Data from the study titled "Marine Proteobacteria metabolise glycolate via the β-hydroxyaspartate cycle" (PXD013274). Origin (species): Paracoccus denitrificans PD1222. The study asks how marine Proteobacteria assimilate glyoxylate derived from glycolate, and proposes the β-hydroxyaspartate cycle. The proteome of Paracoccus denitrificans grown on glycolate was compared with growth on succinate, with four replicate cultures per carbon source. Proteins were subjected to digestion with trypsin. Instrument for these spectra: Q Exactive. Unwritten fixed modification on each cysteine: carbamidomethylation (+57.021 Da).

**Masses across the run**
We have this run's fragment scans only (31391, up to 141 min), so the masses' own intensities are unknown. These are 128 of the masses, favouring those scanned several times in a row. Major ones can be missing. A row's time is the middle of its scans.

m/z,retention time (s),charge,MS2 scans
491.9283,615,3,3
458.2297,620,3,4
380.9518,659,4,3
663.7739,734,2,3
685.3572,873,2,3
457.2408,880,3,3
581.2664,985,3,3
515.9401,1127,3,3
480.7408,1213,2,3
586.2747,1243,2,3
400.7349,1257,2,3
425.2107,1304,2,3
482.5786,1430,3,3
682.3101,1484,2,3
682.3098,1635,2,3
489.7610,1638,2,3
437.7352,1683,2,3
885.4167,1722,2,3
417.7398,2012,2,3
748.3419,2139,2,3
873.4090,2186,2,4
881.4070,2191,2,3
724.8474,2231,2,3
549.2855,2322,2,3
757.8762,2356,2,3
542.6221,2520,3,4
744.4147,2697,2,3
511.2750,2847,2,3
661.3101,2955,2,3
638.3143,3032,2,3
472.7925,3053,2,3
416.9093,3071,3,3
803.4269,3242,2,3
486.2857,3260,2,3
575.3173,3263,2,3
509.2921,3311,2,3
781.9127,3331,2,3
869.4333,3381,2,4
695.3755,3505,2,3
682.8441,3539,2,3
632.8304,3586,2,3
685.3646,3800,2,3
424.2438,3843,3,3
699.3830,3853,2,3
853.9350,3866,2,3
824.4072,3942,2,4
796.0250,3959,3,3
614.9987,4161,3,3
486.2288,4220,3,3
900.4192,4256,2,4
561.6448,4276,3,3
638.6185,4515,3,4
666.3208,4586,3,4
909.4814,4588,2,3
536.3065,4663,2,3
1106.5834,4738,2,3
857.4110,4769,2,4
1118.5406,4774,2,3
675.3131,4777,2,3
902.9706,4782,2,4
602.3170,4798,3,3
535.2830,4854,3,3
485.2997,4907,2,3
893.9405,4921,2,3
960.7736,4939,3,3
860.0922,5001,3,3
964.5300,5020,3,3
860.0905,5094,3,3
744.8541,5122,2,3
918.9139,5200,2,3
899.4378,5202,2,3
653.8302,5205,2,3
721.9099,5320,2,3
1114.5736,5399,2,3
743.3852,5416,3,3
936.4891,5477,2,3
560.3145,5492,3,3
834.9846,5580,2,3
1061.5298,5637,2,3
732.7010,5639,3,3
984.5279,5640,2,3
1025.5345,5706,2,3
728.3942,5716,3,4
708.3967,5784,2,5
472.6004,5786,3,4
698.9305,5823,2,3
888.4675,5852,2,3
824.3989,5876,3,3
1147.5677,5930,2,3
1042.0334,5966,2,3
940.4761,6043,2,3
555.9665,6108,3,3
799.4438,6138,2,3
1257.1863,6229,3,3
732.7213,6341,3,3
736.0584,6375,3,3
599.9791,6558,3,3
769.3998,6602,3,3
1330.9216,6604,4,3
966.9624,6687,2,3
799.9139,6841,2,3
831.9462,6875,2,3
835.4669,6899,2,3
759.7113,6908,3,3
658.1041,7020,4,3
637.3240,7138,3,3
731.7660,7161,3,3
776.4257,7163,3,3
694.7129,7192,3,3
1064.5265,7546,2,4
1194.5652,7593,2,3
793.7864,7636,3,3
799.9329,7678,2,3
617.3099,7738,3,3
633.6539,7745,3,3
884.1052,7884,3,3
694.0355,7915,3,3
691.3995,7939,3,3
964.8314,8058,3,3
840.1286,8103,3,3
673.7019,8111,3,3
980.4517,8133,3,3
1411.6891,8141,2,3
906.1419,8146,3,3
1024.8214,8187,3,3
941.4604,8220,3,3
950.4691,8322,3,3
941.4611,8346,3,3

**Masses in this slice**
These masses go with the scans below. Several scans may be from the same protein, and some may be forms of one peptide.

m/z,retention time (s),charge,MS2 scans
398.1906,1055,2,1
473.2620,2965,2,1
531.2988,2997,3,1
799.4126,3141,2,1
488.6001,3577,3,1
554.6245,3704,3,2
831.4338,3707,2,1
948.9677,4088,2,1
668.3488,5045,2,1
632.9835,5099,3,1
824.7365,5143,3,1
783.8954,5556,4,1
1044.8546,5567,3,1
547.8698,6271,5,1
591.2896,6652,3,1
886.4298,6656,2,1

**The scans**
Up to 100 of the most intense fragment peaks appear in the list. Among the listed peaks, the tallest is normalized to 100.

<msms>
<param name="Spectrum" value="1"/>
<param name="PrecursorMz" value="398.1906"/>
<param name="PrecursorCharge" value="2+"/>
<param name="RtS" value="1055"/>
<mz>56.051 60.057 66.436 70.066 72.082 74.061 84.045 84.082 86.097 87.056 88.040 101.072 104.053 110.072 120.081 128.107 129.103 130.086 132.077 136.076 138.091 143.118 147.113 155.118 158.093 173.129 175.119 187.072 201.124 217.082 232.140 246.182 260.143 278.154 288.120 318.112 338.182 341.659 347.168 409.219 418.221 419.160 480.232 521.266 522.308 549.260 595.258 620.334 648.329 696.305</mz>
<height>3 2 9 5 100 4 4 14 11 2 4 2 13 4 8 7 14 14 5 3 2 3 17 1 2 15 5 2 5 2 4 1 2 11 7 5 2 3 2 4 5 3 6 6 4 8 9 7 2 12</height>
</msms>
Peaks accounted for: 147.113 -> y1 +K | 278.154 -> y2 +M | 480.232 -> y4 +AM | 595.258 -> y5 +D | 696.305 -> y6 +T | 201.124 -> b2 +VT | 129.103 -> y1-H2O | 130.086 -> y1-NH3 | 260.143 -> y2-H2O | 173.129 -> a2 | 187.072 -> internal DA | 217.082 -> internal TD | 288.120 -> internal TDA | 318.112 -> internal DAM | 419.160 -> internal TDAM | 72.082 -> immonium V | 74.061 -> immonium T | 84.082 -> immonium K-NH3 | 88.040 -> immonium D | 104.053 -> immonium M
Matches: {"VTDAMMK": 0.99}
From: DNA-directed RNA polymerase subunit beta' (rpoC, A1B017)

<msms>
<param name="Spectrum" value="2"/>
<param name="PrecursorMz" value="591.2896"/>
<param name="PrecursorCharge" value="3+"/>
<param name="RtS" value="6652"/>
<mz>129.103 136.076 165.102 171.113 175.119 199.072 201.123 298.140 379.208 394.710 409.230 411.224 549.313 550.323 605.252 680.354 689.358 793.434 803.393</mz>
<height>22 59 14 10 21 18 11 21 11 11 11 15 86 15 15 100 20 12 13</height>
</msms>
Peaks accounted for: 175.119 -> y1 +R | 379.208 -> y3 +GF | 549.313 -> y5 +GL | 680.354 -> y6 +M | 793.434 -> y7 +I | 199.072 -> b2-H2O | 298.140 -> b3-H2O | 411.224 -> b4-H2O | 171.113 -> internal GL
Matches: {"ESVIFCDQIMGLGFR": 0.90}
From: DNA-directed RNA polymerase subunit beta' (rpoC, A1B017)

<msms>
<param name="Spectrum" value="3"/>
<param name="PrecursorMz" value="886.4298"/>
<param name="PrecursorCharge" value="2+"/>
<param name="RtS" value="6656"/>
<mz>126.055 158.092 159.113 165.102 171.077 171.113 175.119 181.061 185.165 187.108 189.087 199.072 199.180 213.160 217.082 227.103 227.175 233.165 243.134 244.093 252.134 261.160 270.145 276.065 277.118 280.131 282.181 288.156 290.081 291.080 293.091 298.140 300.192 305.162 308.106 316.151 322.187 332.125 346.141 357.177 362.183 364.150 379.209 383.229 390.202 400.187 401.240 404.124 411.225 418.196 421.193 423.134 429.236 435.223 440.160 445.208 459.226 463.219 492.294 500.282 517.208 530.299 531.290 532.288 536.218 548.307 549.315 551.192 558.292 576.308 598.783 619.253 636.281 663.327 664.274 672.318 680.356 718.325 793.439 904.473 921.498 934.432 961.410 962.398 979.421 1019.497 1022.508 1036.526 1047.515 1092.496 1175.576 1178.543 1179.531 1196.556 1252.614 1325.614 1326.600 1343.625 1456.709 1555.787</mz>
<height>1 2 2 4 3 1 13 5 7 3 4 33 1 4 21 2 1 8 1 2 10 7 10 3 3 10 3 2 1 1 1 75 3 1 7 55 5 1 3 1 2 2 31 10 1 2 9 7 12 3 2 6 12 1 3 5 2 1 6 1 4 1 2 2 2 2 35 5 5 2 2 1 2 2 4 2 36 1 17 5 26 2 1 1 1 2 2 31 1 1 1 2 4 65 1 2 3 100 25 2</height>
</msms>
The same neutral mass as scan 2, at another charge and at about the same time. The peaks in common include scan 2's y1, y3, y5, y6 and y7.
Peaks accounted for: 175.119 -> y1 +R | 322.187 -> y2 +F | 379.209 -> y3 +G | 492.294 -> y4 +L | 549.315 -> y5 +G | 680.356 -> y6 +M | 793.439 -> y7 +I | 921.498 -> y8 +Q | 1036.526 -> y9 +D | 1196.556 -> y10 +C | 598.783 -> y10++ | 1343.625 -> y11 +F | 672.318 -> y11++ | 1456.709 -> y12 +I | 1555.787 -> y13 +V | 217.082 -> b2 +ES | 316.151 -> b3 +V | 429.236 -> b4 +I | 576.308 -> b5 +F | 979.421 -> b8 +CDQ | 1092.496 -> b9 +I | 158.092 -> y1-NH3 | 305.162 -> y2-NH3 | 362.183 -> y3-NH3 | 532.288 -> y5-NH3 | 663.327 -> y6-NH3 | 904.473 -> y8-NH3 | 1019.497 -> y9-NH3 | 1178.543 -> y10-H2O | 1179.531 -> y10-NH3 | 1325.614 -> y11-H2O | 1326.600 -> y11-NH3 | 199.072 -> b2-H2O | 298.140 -> b3-H2O | 411.225 -> b4-H2O | 558.292 -> b5-H2O | 718.325 -> b6-H2O | 961.410 -> b8-H2O | 962.398 -> b8-NH3 | 189.087 -> a2 | 288.156 -> a3 | 401.240 -> a4 | 548.307 -> a5 | 159.113 -> internal SV-CO | 171.113 -> internal GL | 185.165 -> internal VI-CO | 187.108 -> internal SV | 213.160 -> internal VI | 233.165 -> internal IF-CO | 244.093 -> internal DQ | 261.160 -> internal IF | 276.065 -> internal CD | 282.181 -> internal SVI-H2O | 300.192 -> internal SVI | 308.106 -> internal FC | 357.177 -> internal DQI | 404.124 -> internal CDQ | 421.193 -> internal IFC | 423.134 -> internal FCD | 517.208 -> internal CDQI | 536.218 -> internal IFCD | 551.192 -> internal FCDQ
Matches: {"ESVIFCDQIMGLGFR": 0.99}
From: DNA-directed RNA polymerase subunit beta' (rpoC, A1B017)

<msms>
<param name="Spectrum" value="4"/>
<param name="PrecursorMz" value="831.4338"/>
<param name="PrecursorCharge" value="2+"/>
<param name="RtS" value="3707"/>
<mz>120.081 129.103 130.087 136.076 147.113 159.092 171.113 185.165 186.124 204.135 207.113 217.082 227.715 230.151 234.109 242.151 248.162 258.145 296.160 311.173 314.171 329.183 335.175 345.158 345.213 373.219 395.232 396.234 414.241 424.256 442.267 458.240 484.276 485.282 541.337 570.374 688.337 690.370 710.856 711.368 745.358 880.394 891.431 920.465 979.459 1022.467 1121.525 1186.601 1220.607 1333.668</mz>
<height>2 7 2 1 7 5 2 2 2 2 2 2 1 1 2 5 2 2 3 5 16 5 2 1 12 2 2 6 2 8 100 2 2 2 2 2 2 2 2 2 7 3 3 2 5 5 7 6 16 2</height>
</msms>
Peaks accounted for: 147.113 -> y1 +K | 248.162 -> y2 +T | 345.213 -> y3 +P | 442.267 -> y4 +P | 541.337 -> y5 +V | 1186.601 -> y11 | 1333.668 -> y12 +F | 710.856 -> y13++ +S | 242.151 -> b3 +AGI | 329.183 -> b4 +S | 891.431 -> b9 | 1022.467 -> b10 +M | 1121.525 -> b11 +V | 1220.607 -> b12 +V | 129.103 -> y1-H2O | 130.087 -> y1-NH3 | 230.151 -> y2-H2O | 424.256 -> y4-H2O | 311.173 -> b4-H2O | 458.240 -> b5-H2O | 171.113 -> internal GI | 186.124 -> internal GK | 258.145 -> internal GIS | 296.160 -> internal PPT | 395.232 -> internal VPPT | 120.081 -> immonium F
Matches: {"AGISFGKDDMVVPPTK": 0.99}
From: DNA-directed RNA polymerase subunit beta' (rpoC, A1B017)

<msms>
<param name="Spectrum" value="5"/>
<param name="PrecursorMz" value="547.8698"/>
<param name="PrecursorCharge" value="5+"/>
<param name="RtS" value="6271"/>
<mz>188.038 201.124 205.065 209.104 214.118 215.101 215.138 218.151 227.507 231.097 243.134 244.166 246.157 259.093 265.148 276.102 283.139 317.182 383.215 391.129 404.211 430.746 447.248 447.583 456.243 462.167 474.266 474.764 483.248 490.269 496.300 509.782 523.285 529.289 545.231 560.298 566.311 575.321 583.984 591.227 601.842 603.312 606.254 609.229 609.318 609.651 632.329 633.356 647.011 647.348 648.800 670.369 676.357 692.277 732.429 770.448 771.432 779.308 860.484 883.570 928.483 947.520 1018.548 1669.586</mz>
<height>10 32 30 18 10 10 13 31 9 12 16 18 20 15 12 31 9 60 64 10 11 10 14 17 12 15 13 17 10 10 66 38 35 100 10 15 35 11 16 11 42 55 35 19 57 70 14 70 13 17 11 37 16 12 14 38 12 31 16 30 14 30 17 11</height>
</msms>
Peaks accounted for: 246.157 -> y2 +AR | 383.215 -> y3 +H | 496.300 -> y4 +L | 633.356 -> y5 +H | 317.182 -> y5++ | 732.429 -> y6 +V | 860.484 -> y8 +GA | 430.746 -> y8++ | 947.520 -> y9 +S | 474.266 -> y9++ | 1018.548 -> y10 +A | 509.782 -> y10++ | 601.842 -> y12++ +AL | 670.369 -> y13++ +H | 447.248 -> y13+++ | 490.269 -> y14+++ +E | 523.285 -> y15+++ +V | 609.318 -> y17+++ +EE | 647.011 -> y18+++ +L | 391.129 -> b4 | 462.167 -> b5 +A | 609.229 -> b6 +F | 591.227 -> b6-H2O | 692.277 -> b7-H2O | 779.308 -> b8-H2O | 201.124 -> internal SL | 205.065 -> internal GM(+15.99) | 209.104 -> internal HA | 215.138 -> internal LE-CO | 231.097 -> internal EE-CO | 243.134 -> internal LE | 259.093 -> internal EE | 276.102 -> internal GM(+15.99)A | 447.583 -> y13+++ isotope | 609.651 -> y17+++ isotope | 647.348 -> y18+++ isotope
Matches: {"GEGM(+15.99)AFTSLEEVEHALASGAVHLHAR": 0.99}
From: DNA-directed RNA polymerase subunit beta' (rpoC, A1B017)

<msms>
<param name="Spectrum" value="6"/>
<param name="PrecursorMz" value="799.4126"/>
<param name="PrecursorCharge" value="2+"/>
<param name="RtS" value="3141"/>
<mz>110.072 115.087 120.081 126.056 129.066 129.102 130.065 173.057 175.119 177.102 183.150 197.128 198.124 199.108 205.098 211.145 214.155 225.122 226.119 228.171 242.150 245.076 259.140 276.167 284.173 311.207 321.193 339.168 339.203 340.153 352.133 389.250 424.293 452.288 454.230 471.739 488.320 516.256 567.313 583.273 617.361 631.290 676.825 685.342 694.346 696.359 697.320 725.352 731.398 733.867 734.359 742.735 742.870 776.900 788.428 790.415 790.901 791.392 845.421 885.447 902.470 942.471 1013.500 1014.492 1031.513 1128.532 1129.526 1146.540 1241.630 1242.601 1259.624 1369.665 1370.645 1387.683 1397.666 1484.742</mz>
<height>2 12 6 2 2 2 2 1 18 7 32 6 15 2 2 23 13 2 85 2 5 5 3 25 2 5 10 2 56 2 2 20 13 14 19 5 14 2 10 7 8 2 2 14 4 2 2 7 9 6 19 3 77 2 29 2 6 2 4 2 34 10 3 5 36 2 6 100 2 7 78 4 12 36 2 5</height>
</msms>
Peaks accounted for: 175.119 -> y1 +R | 276.167 -> y2 +T | 389.250 -> y3 +I | 488.320 -> y4 +V | 617.361 -> y5 +E | 731.398 -> y6 +N | 788.428 -> y7 +G | 902.470 -> y8 +N | 1031.513 -> y9 +E | 516.256 -> y9++ | 1146.540 -> y10 +D | 1259.624 -> y11 +I | 1387.683 -> y12 +Q | 694.346 -> y12++ | 1484.742 -> y13 +P | 742.870 -> y13++ | 211.145 -> b2 +LP | 339.203 -> b3 +Q | 452.288 -> b4 +I | 567.313 -> b5 +D | 696.359 -> b6 +E | 259.140 -> y2-NH3 | 885.447 -> y8-NH3 | 1013.500 -> y9-H2O | 1014.492 -> y9-NH3 | 1128.532 -> y10-H2O | 1242.601 -> y11-NH3 | 1369.665 -> y12-H2O | 1370.645 -> y12-NH3 | 685.342 -> y12-H2O++ | 733.867 -> y13-H2O++ | 734.359 -> y13-NH3++ | 321.193 -> b3-H2O | 183.150 -> a2 | 311.207 -> a3 | 424.293 -> a4 | 790.415 -> precursor-H2O++ | 790.901 -> precursor-NH3++ | 198.124 -> internal PQ-CO | 214.155 -> internal QI-CO | 226.119 -> internal PQ | 242.150 -> internal QI | 245.076 -> internal DE | 454.230 -> internal PQID | 583.273 -> internal PQIDE | 697.320 -> internal PQIDEN
Matches: {"LPQIDENGNEVITR": 0.99}
From: DNA-directed RNA polymerase subunit beta' (rpoC, A1B017)

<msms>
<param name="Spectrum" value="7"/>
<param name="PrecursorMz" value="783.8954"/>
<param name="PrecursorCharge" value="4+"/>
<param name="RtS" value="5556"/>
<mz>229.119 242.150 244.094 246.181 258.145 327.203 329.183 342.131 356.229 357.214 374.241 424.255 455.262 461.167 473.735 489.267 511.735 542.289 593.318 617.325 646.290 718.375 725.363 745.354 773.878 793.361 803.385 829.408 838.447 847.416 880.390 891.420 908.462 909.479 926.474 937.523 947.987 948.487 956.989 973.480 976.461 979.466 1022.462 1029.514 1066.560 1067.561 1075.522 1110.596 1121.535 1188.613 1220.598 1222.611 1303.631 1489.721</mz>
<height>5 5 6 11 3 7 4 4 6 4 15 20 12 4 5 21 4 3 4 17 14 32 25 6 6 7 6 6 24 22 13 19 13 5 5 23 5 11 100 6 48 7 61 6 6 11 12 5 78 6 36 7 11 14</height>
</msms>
Against scan 4, the neutral mass is about 1470.70 Da heavier. Recurring here: scan 4's b3, b4, b9, b10, b11 and b12.
Peaks accounted for: 246.181 -> y2 +VK | 374.241 -> y3 +Q | 489.267 -> y4 +D | 617.325 -> y5 +Q | 718.375 -> y6 +T | 847.416 -> y7 +E | 976.461 -> y8 +E | 1075.522 -> y9 +V | 1188.613 -> y10 +L | 1303.631 -> y11 +D | 1489.721 -> y12 +W | 908.462 -> y15++ +PTK | 956.989 -> y16++ +P | 242.150 -> b3 +AGI | 329.183 -> b4 +S | 891.420 -> b9 | 1022.462 -> b10 +M | 511.735 -> b10++ | 1121.535 -> b11 +V | 1220.598 -> b12 +V | 1029.514 -> b19++ | 356.229 -> y3-H2O | 357.214 -> y3-NH3 | 829.408 -> y7-H2O | 947.987 -> y16-H2O++ | 229.119 -> internal DL | 244.094 -> internal QD | 258.145 -> internal GIS | 327.203 -> internal PTK | 424.255 -> internal PPTK | 461.167 -> internal DDMV | 725.363 -> internal PPTKWD | 948.487 -> y16-H2O++ isotope
Matches: {"AGISFGKDDMVVPPTKWDLVEETQDQVK": 0.99}
From: DNA-directed RNA polymerase subunit beta' (rpoC, A1B017)

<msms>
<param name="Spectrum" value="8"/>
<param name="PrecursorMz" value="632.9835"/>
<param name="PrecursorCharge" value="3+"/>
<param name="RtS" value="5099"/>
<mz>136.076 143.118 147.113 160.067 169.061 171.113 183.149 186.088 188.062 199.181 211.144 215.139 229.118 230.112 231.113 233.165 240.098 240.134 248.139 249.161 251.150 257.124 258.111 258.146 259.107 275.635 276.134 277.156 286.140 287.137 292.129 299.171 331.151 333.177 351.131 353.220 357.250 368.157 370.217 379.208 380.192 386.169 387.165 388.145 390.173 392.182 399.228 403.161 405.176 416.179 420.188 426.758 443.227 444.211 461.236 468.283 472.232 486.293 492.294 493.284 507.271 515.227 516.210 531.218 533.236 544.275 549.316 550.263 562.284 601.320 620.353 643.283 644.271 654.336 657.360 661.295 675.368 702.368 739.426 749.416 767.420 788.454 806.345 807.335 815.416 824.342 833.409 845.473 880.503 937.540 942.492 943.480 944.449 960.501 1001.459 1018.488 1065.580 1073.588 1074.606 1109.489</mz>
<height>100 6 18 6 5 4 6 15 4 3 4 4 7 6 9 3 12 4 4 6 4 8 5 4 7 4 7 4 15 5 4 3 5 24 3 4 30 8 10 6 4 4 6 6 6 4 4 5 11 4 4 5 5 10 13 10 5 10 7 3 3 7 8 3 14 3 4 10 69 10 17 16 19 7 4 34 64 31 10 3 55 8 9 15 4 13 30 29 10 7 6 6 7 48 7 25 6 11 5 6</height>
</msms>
Peaks accounted for: 147.113 -> y1 +K | 333.177 -> y3 +GE | 461.236 -> y4 +Q | 562.284 -> y5 +T | 675.368 -> y6 +I | 788.454 -> y7 +L | 845.473 -> y8 +G | 960.501 -> y9 +D | 1073.588 -> y10 +L | 276.134 -> b2 +QF | 405.176 -> b3 +E | 533.236 -> b4 +Q | 661.295 -> b5 +Q | 1109.489 -> b9 | 258.146 -> y2-H2O | 443.227 -> y4-H2O | 444.211 -> y4-NH3 | 544.275 -> y5-H2O | 657.360 -> y6-H2O | 942.492 -> y9-H2O | 943.480 -> y9-NH3 | 259.107 -> b2-NH3 | 387.165 -> b3-H2O | 515.227 -> b4-H2O | 516.210 -> b4-NH3 | 643.283 -> b5-H2O | 644.271 -> b5-NH3 | 806.345 -> b6-H2O | 807.335 -> b6-NH3 | 248.139 -> a2 | 143.118 -> internal GL-CO | 171.113 -> internal GL | 186.088 -> internal QG | 215.139 -> internal IT | 229.118 -> internal LD | 230.112 -> internal TQ | 240.098 -> internal EQ-H2O | 249.161 -> internal YL-CO | 257.124 -> internal QQ | 258.111 -> internal EQ | 277.156 -> internal YL | 286.140 -> internal LDG | 287.137 -> internal TQG | 292.129 -> internal QY | 368.157 -> internal EQQ-H2O | 386.169 -> internal EQQ | 392.182 -> internal YLD | 416.179 -> internal TQGE | 420.188 -> internal QQY | 136.076 -> immonium Y
Matches: {"QFEQQYLDGLITQGEK": 0.99}
From: DNA-directed RNA polymerase subunit beta' (rpoC, A1B017)
Likely also present: LAGHLGAFIGQMTDEPIK (3+, m/z 633.33): 357.250 -> y3 | 379.208 -> b4 | 486.293 -> y4 | 492.294 -> b5 | 549.316 -> b6 | 601.320 -> y5 | 620.353 -> b7 | 702.368 -> y6 | 767.420 -> b8 | 833.409 -> y7 | 880.503 -> b9 | 1018.488 -> y9 | 1065.580 -> b11

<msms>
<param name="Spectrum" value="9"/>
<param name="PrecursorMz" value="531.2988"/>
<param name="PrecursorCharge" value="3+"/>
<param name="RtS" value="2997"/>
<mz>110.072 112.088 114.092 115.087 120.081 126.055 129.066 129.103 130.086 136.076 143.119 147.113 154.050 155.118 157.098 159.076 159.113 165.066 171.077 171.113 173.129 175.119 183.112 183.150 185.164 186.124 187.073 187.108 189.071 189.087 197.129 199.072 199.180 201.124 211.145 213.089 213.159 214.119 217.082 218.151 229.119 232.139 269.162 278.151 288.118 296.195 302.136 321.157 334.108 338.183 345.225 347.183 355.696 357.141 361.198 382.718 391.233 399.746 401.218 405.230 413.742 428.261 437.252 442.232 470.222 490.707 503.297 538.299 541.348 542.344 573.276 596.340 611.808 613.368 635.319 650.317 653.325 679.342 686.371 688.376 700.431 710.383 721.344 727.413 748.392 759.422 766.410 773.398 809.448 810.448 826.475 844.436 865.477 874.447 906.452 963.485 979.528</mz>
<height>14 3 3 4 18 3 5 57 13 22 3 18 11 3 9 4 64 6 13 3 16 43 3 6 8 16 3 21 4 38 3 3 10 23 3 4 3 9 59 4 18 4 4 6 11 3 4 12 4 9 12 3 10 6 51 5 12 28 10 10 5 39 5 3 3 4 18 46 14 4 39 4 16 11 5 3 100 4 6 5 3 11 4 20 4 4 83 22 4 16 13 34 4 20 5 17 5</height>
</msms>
Peaks accounted for: 175.119 -> y1 +R | 338.183 -> y2 +Y | 437.252 -> y3 +V | 538.299 -> y4 +T | 653.325 -> y5 +D | 766.410 -> y6 +I | 865.477 -> y7 +V | 979.528 -> y8 +N | 129.103 -> b2++ +KK | 613.368 -> b5 +DIQ | 727.413 -> b6 +N | 826.475 -> b7 +V | 413.742 -> b7++ | 321.157 -> y2-NH3 | 635.319 -> y5-H2O | 748.392 -> y6-H2O | 596.340 -> b5-NH3 | 710.383 -> b6-NH3 | 355.696 -> b6-NH3++ | 809.448 -> b7-NH3 | 405.230 -> b7-NH3++ | 442.232 -> internal NVID | 112.088 -> immonium R-NH3 | 136.076 -> immonium Y
Matches: {"KKDIQNVIDTVYR": 0.99}
From: DNA-directed RNA polymerase subunit beta' (rpoC, A1B017)

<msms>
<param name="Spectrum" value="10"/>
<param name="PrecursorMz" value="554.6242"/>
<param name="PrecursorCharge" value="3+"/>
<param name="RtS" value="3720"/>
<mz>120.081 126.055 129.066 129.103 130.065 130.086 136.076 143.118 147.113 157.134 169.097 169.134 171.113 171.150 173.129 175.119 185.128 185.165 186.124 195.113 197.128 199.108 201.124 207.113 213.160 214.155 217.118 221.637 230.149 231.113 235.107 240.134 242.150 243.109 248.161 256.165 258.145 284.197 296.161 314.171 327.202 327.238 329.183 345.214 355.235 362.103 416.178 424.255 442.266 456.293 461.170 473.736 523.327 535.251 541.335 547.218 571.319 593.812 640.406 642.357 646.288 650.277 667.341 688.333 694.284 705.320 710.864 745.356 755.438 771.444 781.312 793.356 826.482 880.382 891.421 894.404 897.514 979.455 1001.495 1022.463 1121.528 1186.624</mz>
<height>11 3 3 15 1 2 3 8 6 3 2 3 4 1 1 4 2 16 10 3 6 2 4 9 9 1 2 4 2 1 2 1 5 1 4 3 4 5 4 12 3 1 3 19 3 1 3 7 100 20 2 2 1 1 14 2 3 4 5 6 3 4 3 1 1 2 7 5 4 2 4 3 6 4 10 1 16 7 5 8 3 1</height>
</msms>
The same neutral mass as scan 4, at another charge and at about the same time. Shared peaks include scan 4's b11, y1, y2, y3, y4, y5, y11 and y13++.
Peaks accounted for: 147.113 -> y1 +K | 248.161 -> y2 +T | 345.214 -> y3 +P | 442.266 -> y4 +P | 221.637 -> y4++ | 541.335 -> y5 +V | 640.406 -> y6 +V | 771.444 -> y7 +M | 1001.495 -> y9 +DD | 1186.624 -> y11 +GK | 593.812 -> y11++ | 667.341 -> y12++ +F | 710.864 -> y13++ +S | 129.066 -> b2 +AG | 242.150 -> b3 +I | 329.183 -> b4 +S | 891.421 -> b9 | 1022.463 -> b10 +M | 1121.528 -> b11 +V | 129.103 -> y1-H2O | 130.086 -> y1-NH3 | 230.149 -> y2-H2O | 327.202 -> y3-H2O | 424.255 -> y4-H2O | 523.327 -> y5-H2O | 214.155 -> a3 | 143.118 -> internal GI-CO | 169.134 -> internal VP-CO | 171.113 -> internal GI | 173.129 -> internal IS-CO | 186.124 -> internal GK | 195.113 -> internal PP | 197.128 -> internal VP | 199.108 -> internal PT | 201.124 -> internal IS | 207.113 -> internal SF-CO | 235.107 -> internal SF | 240.134 -> internal GIS-H2O | 258.145 -> internal GIS | 296.161 -> internal PPT | 362.103 -> internal DDM | 416.178 -> internal GKDD | 461.170 -> internal DDMV | 120.081 -> immonium F
Matches: {"AGISFGKDDMVVPPTK": 0.99}
From: DNA-directed RNA polymerase subunit beta' (rpoC, A1B017)

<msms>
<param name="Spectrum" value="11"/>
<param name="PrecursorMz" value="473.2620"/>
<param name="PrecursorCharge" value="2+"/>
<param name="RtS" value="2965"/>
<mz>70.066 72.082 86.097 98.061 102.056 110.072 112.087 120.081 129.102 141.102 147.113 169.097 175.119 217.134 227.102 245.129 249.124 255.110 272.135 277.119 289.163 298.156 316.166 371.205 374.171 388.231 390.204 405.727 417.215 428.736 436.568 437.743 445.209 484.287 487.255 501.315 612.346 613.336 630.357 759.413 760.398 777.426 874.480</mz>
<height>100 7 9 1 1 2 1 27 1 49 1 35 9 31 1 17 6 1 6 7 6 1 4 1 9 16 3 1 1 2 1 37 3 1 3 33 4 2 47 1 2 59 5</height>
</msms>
Peaks accounted for: 175.119 -> y1 +R | 289.163 -> y2 +N | 388.231 -> y3 +V | 501.315 -> y4 +L | 630.357 -> y5 +E | 777.426 -> y6 +F | 874.480 -> y7 +P | 437.743 -> y7++ | 169.097 -> b2 +AP | 316.166 -> b3 +F | 445.209 -> b4 +E | 272.135 -> y2-NH3 | 371.205 -> y3-NH3 | 484.287 -> y4-NH3 | 612.346 -> y5-H2O | 613.336 -> y5-NH3 | 759.413 -> y6-H2O | 760.398 -> y6-NH3 | 428.736 -> y7-H2O++ | 298.156 -> b3-H2O | 141.102 -> a2 | 417.215 -> a4 | 217.134 -> internal PF-CO | 245.129 -> internal PF | 249.124 -> internal FE-CO | 277.119 -> internal FE | 374.171 -> internal PFE | 390.204 -> internal FEL | 487.255 -> internal PFEL | 70.066 -> immonium P | 72.082 -> immonium V | 86.097 -> immonium L/I | 102.056 -> immonium E | 112.087 -> immonium R-NH3 | 120.081 -> immonium F
Matches: {"APFELVNR": 0.99}
From: DNA-directed RNA polymerase subunit beta' (rpoC, A1B017)

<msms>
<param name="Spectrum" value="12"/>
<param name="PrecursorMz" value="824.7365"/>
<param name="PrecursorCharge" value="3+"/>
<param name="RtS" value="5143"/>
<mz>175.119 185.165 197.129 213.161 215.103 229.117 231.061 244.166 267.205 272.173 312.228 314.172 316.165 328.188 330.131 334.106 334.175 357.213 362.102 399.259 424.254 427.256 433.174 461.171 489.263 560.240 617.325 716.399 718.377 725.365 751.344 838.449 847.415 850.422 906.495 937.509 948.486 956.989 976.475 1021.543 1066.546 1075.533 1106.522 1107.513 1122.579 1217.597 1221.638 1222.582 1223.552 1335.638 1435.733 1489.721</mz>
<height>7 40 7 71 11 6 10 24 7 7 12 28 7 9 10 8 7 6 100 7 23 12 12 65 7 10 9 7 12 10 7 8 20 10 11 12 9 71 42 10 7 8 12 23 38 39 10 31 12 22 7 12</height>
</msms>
Against scan 7, this peptide measures about 660.36 Da lighter. Recurring here: that scan's y4, y5, y6, y7, y8, y9, y12 and y16++. Moved by the same mass: scan 7's b9 to 231.061 (b2 here), b10 to 362.102 (b3 here), b11 to 461.171 (b4 here), b12 to 560.240 (b5 here).
Peaks accounted for: 489.263 -> y4 | 617.325 -> y5 +Q | 718.377 -> y6 +T | 847.415 -> y7 +E | 976.475 -> y8 +E | 1075.533 -> y9 +V | 1489.721 -> y12 +WDL | 956.989 -> y16++ | 231.061 -> b2 +DD | 362.102 -> b3 +M | 461.171 -> b4 +V | 560.240 -> b5 +V | 357.213 -> y3-NH3 | 948.486 -> y16-NH3++ | 334.106 -> a3 | 433.174 -> a4 | 185.165 -> internal LV-CO | 197.129 -> internal VP | 213.161 -> internal LV | 229.117 -> internal DL | 328.188 -> internal DLV | 424.254 -> internal PPTK | 725.365 -> internal PPTKWD
Matches: {"DDMVVPPTKWDLVEETQDQVK": 0.99}
From: DNA-directed RNA polymerase subunit beta' (rpoC, A1B017)

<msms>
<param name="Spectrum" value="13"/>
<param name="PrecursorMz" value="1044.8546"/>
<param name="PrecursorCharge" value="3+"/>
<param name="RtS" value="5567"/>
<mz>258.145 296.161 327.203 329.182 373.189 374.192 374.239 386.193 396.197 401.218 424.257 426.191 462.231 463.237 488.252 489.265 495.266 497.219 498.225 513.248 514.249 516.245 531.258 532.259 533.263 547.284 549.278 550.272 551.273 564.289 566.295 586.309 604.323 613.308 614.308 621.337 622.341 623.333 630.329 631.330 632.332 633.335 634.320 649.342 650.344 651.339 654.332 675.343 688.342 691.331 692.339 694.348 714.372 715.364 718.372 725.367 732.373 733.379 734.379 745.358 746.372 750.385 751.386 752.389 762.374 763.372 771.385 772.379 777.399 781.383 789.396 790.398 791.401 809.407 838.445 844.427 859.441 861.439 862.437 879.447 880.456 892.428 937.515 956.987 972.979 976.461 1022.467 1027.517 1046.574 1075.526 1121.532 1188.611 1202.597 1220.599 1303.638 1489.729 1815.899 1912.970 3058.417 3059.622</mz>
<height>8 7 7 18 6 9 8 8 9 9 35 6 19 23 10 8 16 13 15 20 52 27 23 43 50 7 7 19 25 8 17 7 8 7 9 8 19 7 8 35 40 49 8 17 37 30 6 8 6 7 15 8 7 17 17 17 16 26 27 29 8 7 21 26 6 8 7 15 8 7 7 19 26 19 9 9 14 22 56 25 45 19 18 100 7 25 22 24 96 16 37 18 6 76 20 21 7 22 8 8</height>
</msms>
The same neutral mass as scan 7, at another charge and at about the same time. Shared peaks include that scan's y4, y6, y8, y9, y10, y11, y12 and y16++.
Peaks accounted for: 374.239 -> y3 +QVK | 489.265 -> y4 +D | 718.372 -> y6 +TQ | 976.461 -> y8 +EE | 1075.526 -> y9 +V | 1188.611 -> y10 +L | 1303.638 -> y11 +D | 1489.729 -> y12 +W | 745.358 -> y12++ | 809.407 -> y13++ +K | 1815.899 -> y15 +PT | 1912.970 -> y16 +P | 956.987 -> y16++ | 329.182 -> b4 | 533.263 -> b6 +FG | 1022.467 -> b10 | 1121.532 -> b11 +V | 1220.599 -> b12 +V | 972.979 -> b18++ | 1202.597 -> b12-H2O | 258.145 -> internal GIS | 296.161 -> internal PPT | 327.203 -> internal PTK | 424.257 -> internal PPTK | 531.258 -> internal TKWD | 725.367 -> internal PPTKWD
Matches: {"AGISFGKDDMVVPPTKWDLVEETQDQVK": 0.99}
From: DNA-directed RNA polymerase subunit beta' (rpoC, A1B017)

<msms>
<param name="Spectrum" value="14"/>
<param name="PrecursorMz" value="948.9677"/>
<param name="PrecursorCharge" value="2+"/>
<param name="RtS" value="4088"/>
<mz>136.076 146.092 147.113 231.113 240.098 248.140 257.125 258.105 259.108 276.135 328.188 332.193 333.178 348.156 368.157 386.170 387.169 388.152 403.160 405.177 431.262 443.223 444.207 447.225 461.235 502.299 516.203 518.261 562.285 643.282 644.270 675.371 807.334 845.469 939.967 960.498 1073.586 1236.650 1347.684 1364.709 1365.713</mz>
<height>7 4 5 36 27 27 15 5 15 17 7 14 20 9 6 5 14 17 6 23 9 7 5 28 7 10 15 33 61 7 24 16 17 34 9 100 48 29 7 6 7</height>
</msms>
Same neutral mass as scan 8, in a different charge state, but 17 min earlier. Shared peaks include scan 8's y1, y3, y4, y5, y6, y8, y9 and y10.
Peaks accounted for: 147.113 -> y1 +K | 333.178 -> y3 +GE | 461.235 -> y4 +Q | 562.285 -> y5 +T | 675.371 -> y6 +I | 845.469 -> y8 +GL | 960.498 -> y9 +D | 1073.586 -> y10 +L | 1236.650 -> y11 +Y | 1364.709 -> y12 +Q | 276.135 -> b2 +QF | 405.177 -> b3 +E | 443.223 -> y4-H2O | 444.207 -> y4-NH3 | 1347.684 -> y12-NH3 | 259.108 -> b2-NH3 | 387.169 -> b3-H2O | 388.152 -> b3-NH3 | 643.282 -> b5-H2O | 644.270 -> b5-NH3 | 807.334 -> b6-NH3 | 248.140 -> a2 | 939.967 -> precursor-H2O++ | 257.125 -> internal QQ | 368.157 -> internal EQQ-H2O | 386.170 -> internal EQQ | 136.076 -> immonium Y | 1365.713 -> y12 isotope
Matches: {"QFEQQYLDGLITQGEK": 0.99}
From: DNA-directed RNA polymerase subunit beta' (rpoC, A1B017)

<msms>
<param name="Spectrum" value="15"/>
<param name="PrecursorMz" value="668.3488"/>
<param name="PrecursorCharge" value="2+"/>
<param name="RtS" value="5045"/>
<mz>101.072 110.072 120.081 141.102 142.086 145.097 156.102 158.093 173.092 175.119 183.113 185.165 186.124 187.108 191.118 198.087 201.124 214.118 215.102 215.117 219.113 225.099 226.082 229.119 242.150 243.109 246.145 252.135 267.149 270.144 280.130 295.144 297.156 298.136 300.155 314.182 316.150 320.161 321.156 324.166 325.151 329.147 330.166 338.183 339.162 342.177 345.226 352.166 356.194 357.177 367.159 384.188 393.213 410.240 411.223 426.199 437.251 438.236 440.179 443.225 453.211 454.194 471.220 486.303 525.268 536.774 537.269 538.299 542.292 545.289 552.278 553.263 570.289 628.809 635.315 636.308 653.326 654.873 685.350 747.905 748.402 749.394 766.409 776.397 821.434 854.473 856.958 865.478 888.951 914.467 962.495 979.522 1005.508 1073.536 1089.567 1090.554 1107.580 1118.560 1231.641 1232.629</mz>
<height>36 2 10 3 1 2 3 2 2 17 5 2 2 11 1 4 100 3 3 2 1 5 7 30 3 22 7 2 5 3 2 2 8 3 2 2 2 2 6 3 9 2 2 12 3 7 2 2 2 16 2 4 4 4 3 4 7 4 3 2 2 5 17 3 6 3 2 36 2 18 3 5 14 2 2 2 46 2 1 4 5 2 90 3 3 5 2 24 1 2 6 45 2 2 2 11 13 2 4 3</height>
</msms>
Relative to scan 9, this peptide measures about 256.19 Da lighter. Shared peaks include scan 9's y1, y2, y3, y4, y5, y6, y7 and y8. Moved by the same mass: that scan's b5 to 357.177 (b3 here), b6 to 471.220 (b4 here), b7 to 570.289 (b5 here).
Peaks accounted for: 175.119 -> y1 +R | 338.183 -> y2 +Y | 437.251 -> y3 +V | 538.299 -> y4 +T | 653.326 -> y5 +D | 766.409 -> y6 +I | 865.478 -> y7 +V | 979.522 -> y8 +N | 1107.580 -> y9 +Q | 229.119 -> b2 +DI | 357.177 -> b3 +Q | 471.220 -> b4 +N | 570.289 -> b5 +V | 158.093 -> y1-NH3 | 321.156 -> y2-NH3 | 635.315 -> y5-H2O | 748.402 -> y6-H2O | 962.495 -> y8-NH3 | 1089.567 -> y9-H2O | 1090.554 -> y9-NH3 | 545.289 -> y9-H2O++ | 453.211 -> b4-H2O | 454.194 -> b4-NH3 | 552.278 -> b5-H2O | 553.263 -> b5-NH3 | 201.124 -> a2 | 443.225 -> a4 | 542.292 -> a5 | 186.124 -> internal NV-CO | 214.118 -> internal NV | 242.150 -> internal IQ | 243.109 -> internal QN | 316.150 -> internal DTV | 330.166 -> internal IDT | 342.177 -> internal QNV | 356.194 -> internal IQN | 101.072 -> immonium Q
Matches: {"DIQNVIDTVYR": 0.99}
From: DNA-directed RNA polymerase subunit beta' (rpoC, A1B017)

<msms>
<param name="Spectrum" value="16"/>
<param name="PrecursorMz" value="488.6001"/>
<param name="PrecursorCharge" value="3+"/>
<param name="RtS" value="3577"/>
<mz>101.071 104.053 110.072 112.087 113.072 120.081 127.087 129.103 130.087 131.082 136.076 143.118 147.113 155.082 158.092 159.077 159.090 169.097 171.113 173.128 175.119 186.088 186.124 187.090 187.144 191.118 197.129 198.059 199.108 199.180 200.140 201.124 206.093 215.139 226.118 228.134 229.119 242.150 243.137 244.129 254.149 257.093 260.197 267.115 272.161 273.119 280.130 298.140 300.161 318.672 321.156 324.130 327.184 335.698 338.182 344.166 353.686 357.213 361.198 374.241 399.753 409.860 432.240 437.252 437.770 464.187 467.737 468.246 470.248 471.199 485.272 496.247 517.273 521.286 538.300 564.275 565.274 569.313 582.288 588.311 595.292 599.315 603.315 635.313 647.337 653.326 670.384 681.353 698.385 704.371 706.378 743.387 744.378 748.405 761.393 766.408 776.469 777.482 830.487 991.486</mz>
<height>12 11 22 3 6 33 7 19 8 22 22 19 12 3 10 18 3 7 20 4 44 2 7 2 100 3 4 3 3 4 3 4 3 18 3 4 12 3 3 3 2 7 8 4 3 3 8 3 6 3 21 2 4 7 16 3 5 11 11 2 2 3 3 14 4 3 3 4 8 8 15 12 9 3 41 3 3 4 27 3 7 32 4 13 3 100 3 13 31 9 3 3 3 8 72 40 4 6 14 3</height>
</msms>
Compared with scan 15, this peptide measures about 128.10 Da heavier. Recurring here: scan 15's y1, y2, y3, y4, y5 and y6. Shifted by that mass: that scan's b2 to 357.213 (b3 here), b3 to 485.272 (b4 here), b4 to 599.315 (b5 here), b5 to 698.385 (b6 here).
Peaks accounted for: 175.119 -> y1 +R | 338.182 -> y2 +Y | 437.252 -> y3 +V | 538.300 -> y4 +T | 653.326 -> y5 +D | 766.408 -> y6 +I | 244.129 -> b2 +KD | 357.213 -> b3 +I | 485.272 -> b4 +Q | 243.137 -> b4++ | 599.315 -> b5 +N | 300.161 -> b5++ | 698.385 -> b6 +V | 158.092 -> y1-NH3 | 321.156 -> y2-NH3 | 635.313 -> y5-H2O | 748.405 -> y6-H2O | 226.118 -> b2-H2O | 468.246 -> b4-NH3 | 582.288 -> b5-NH3 | 681.353 -> b6-NH3 | 670.384 -> a6 | 173.128 -> internal TV-CO | 201.124 -> internal TV | 229.119 -> internal DI | 242.150 -> internal IQ | 101.071 -> immonium Q | 112.087 -> immonium R-NH3 | 136.076 -> immonium Y
Matches: {"KDIQNVIDTVYR": 0.99}
From: DNA-directed RNA polymerase subunit beta' (rpoC, A1B017)

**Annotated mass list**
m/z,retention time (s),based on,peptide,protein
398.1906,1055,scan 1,VTDAMMK,rpoC
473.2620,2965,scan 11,APFELVNR,rpoC
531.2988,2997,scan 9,KKDIQNVIDTVYR,rpoC
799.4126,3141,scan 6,LPQIDENGNEVITR,rpoC
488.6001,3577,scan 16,KDIQNVIDTVYR,rpoC
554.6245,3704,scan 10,AGISFGKDDMVVPPTK,rpoC
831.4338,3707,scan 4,AGISFGKDDMVVPPTK,rpoC
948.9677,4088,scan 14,QFEQQYLDGLITQGEK,rpoC
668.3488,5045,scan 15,DIQNVIDTVYR,rpoC
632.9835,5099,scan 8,QFEQQYLDGLITQGEK,rpoC
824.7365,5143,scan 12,DDMVVPPTKWDLVEETQDQVK,rpoC
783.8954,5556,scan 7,AGISFGKDDMVVPPTKWDLVEETQDQVK,rpoC
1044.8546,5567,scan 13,AGISFGKDDMVVPPTKWDLVEETQDQVK,rpoC
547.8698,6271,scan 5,GEGM(+15.99)AFTSLEEVEHALASGAVHLHAR,rpoC
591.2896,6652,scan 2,ESVIFCDQIMGLGFR,rpoC
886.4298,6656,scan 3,ESVIFCDQIMGLGFR,rpoC

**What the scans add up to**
- Scans 1, 2, 3, 4, 5, 6, 7, 8, 9, 10, 11, 12, 13, 14, 15 and 16: 12 peptides of DNA-directed RNA polymerase subunit beta' (rpoC, A1B017). These scans cover residues 525-550, 555-568, 588-595, 599-611, 617-631, 636-679 and 694-700 of its 1402 residues.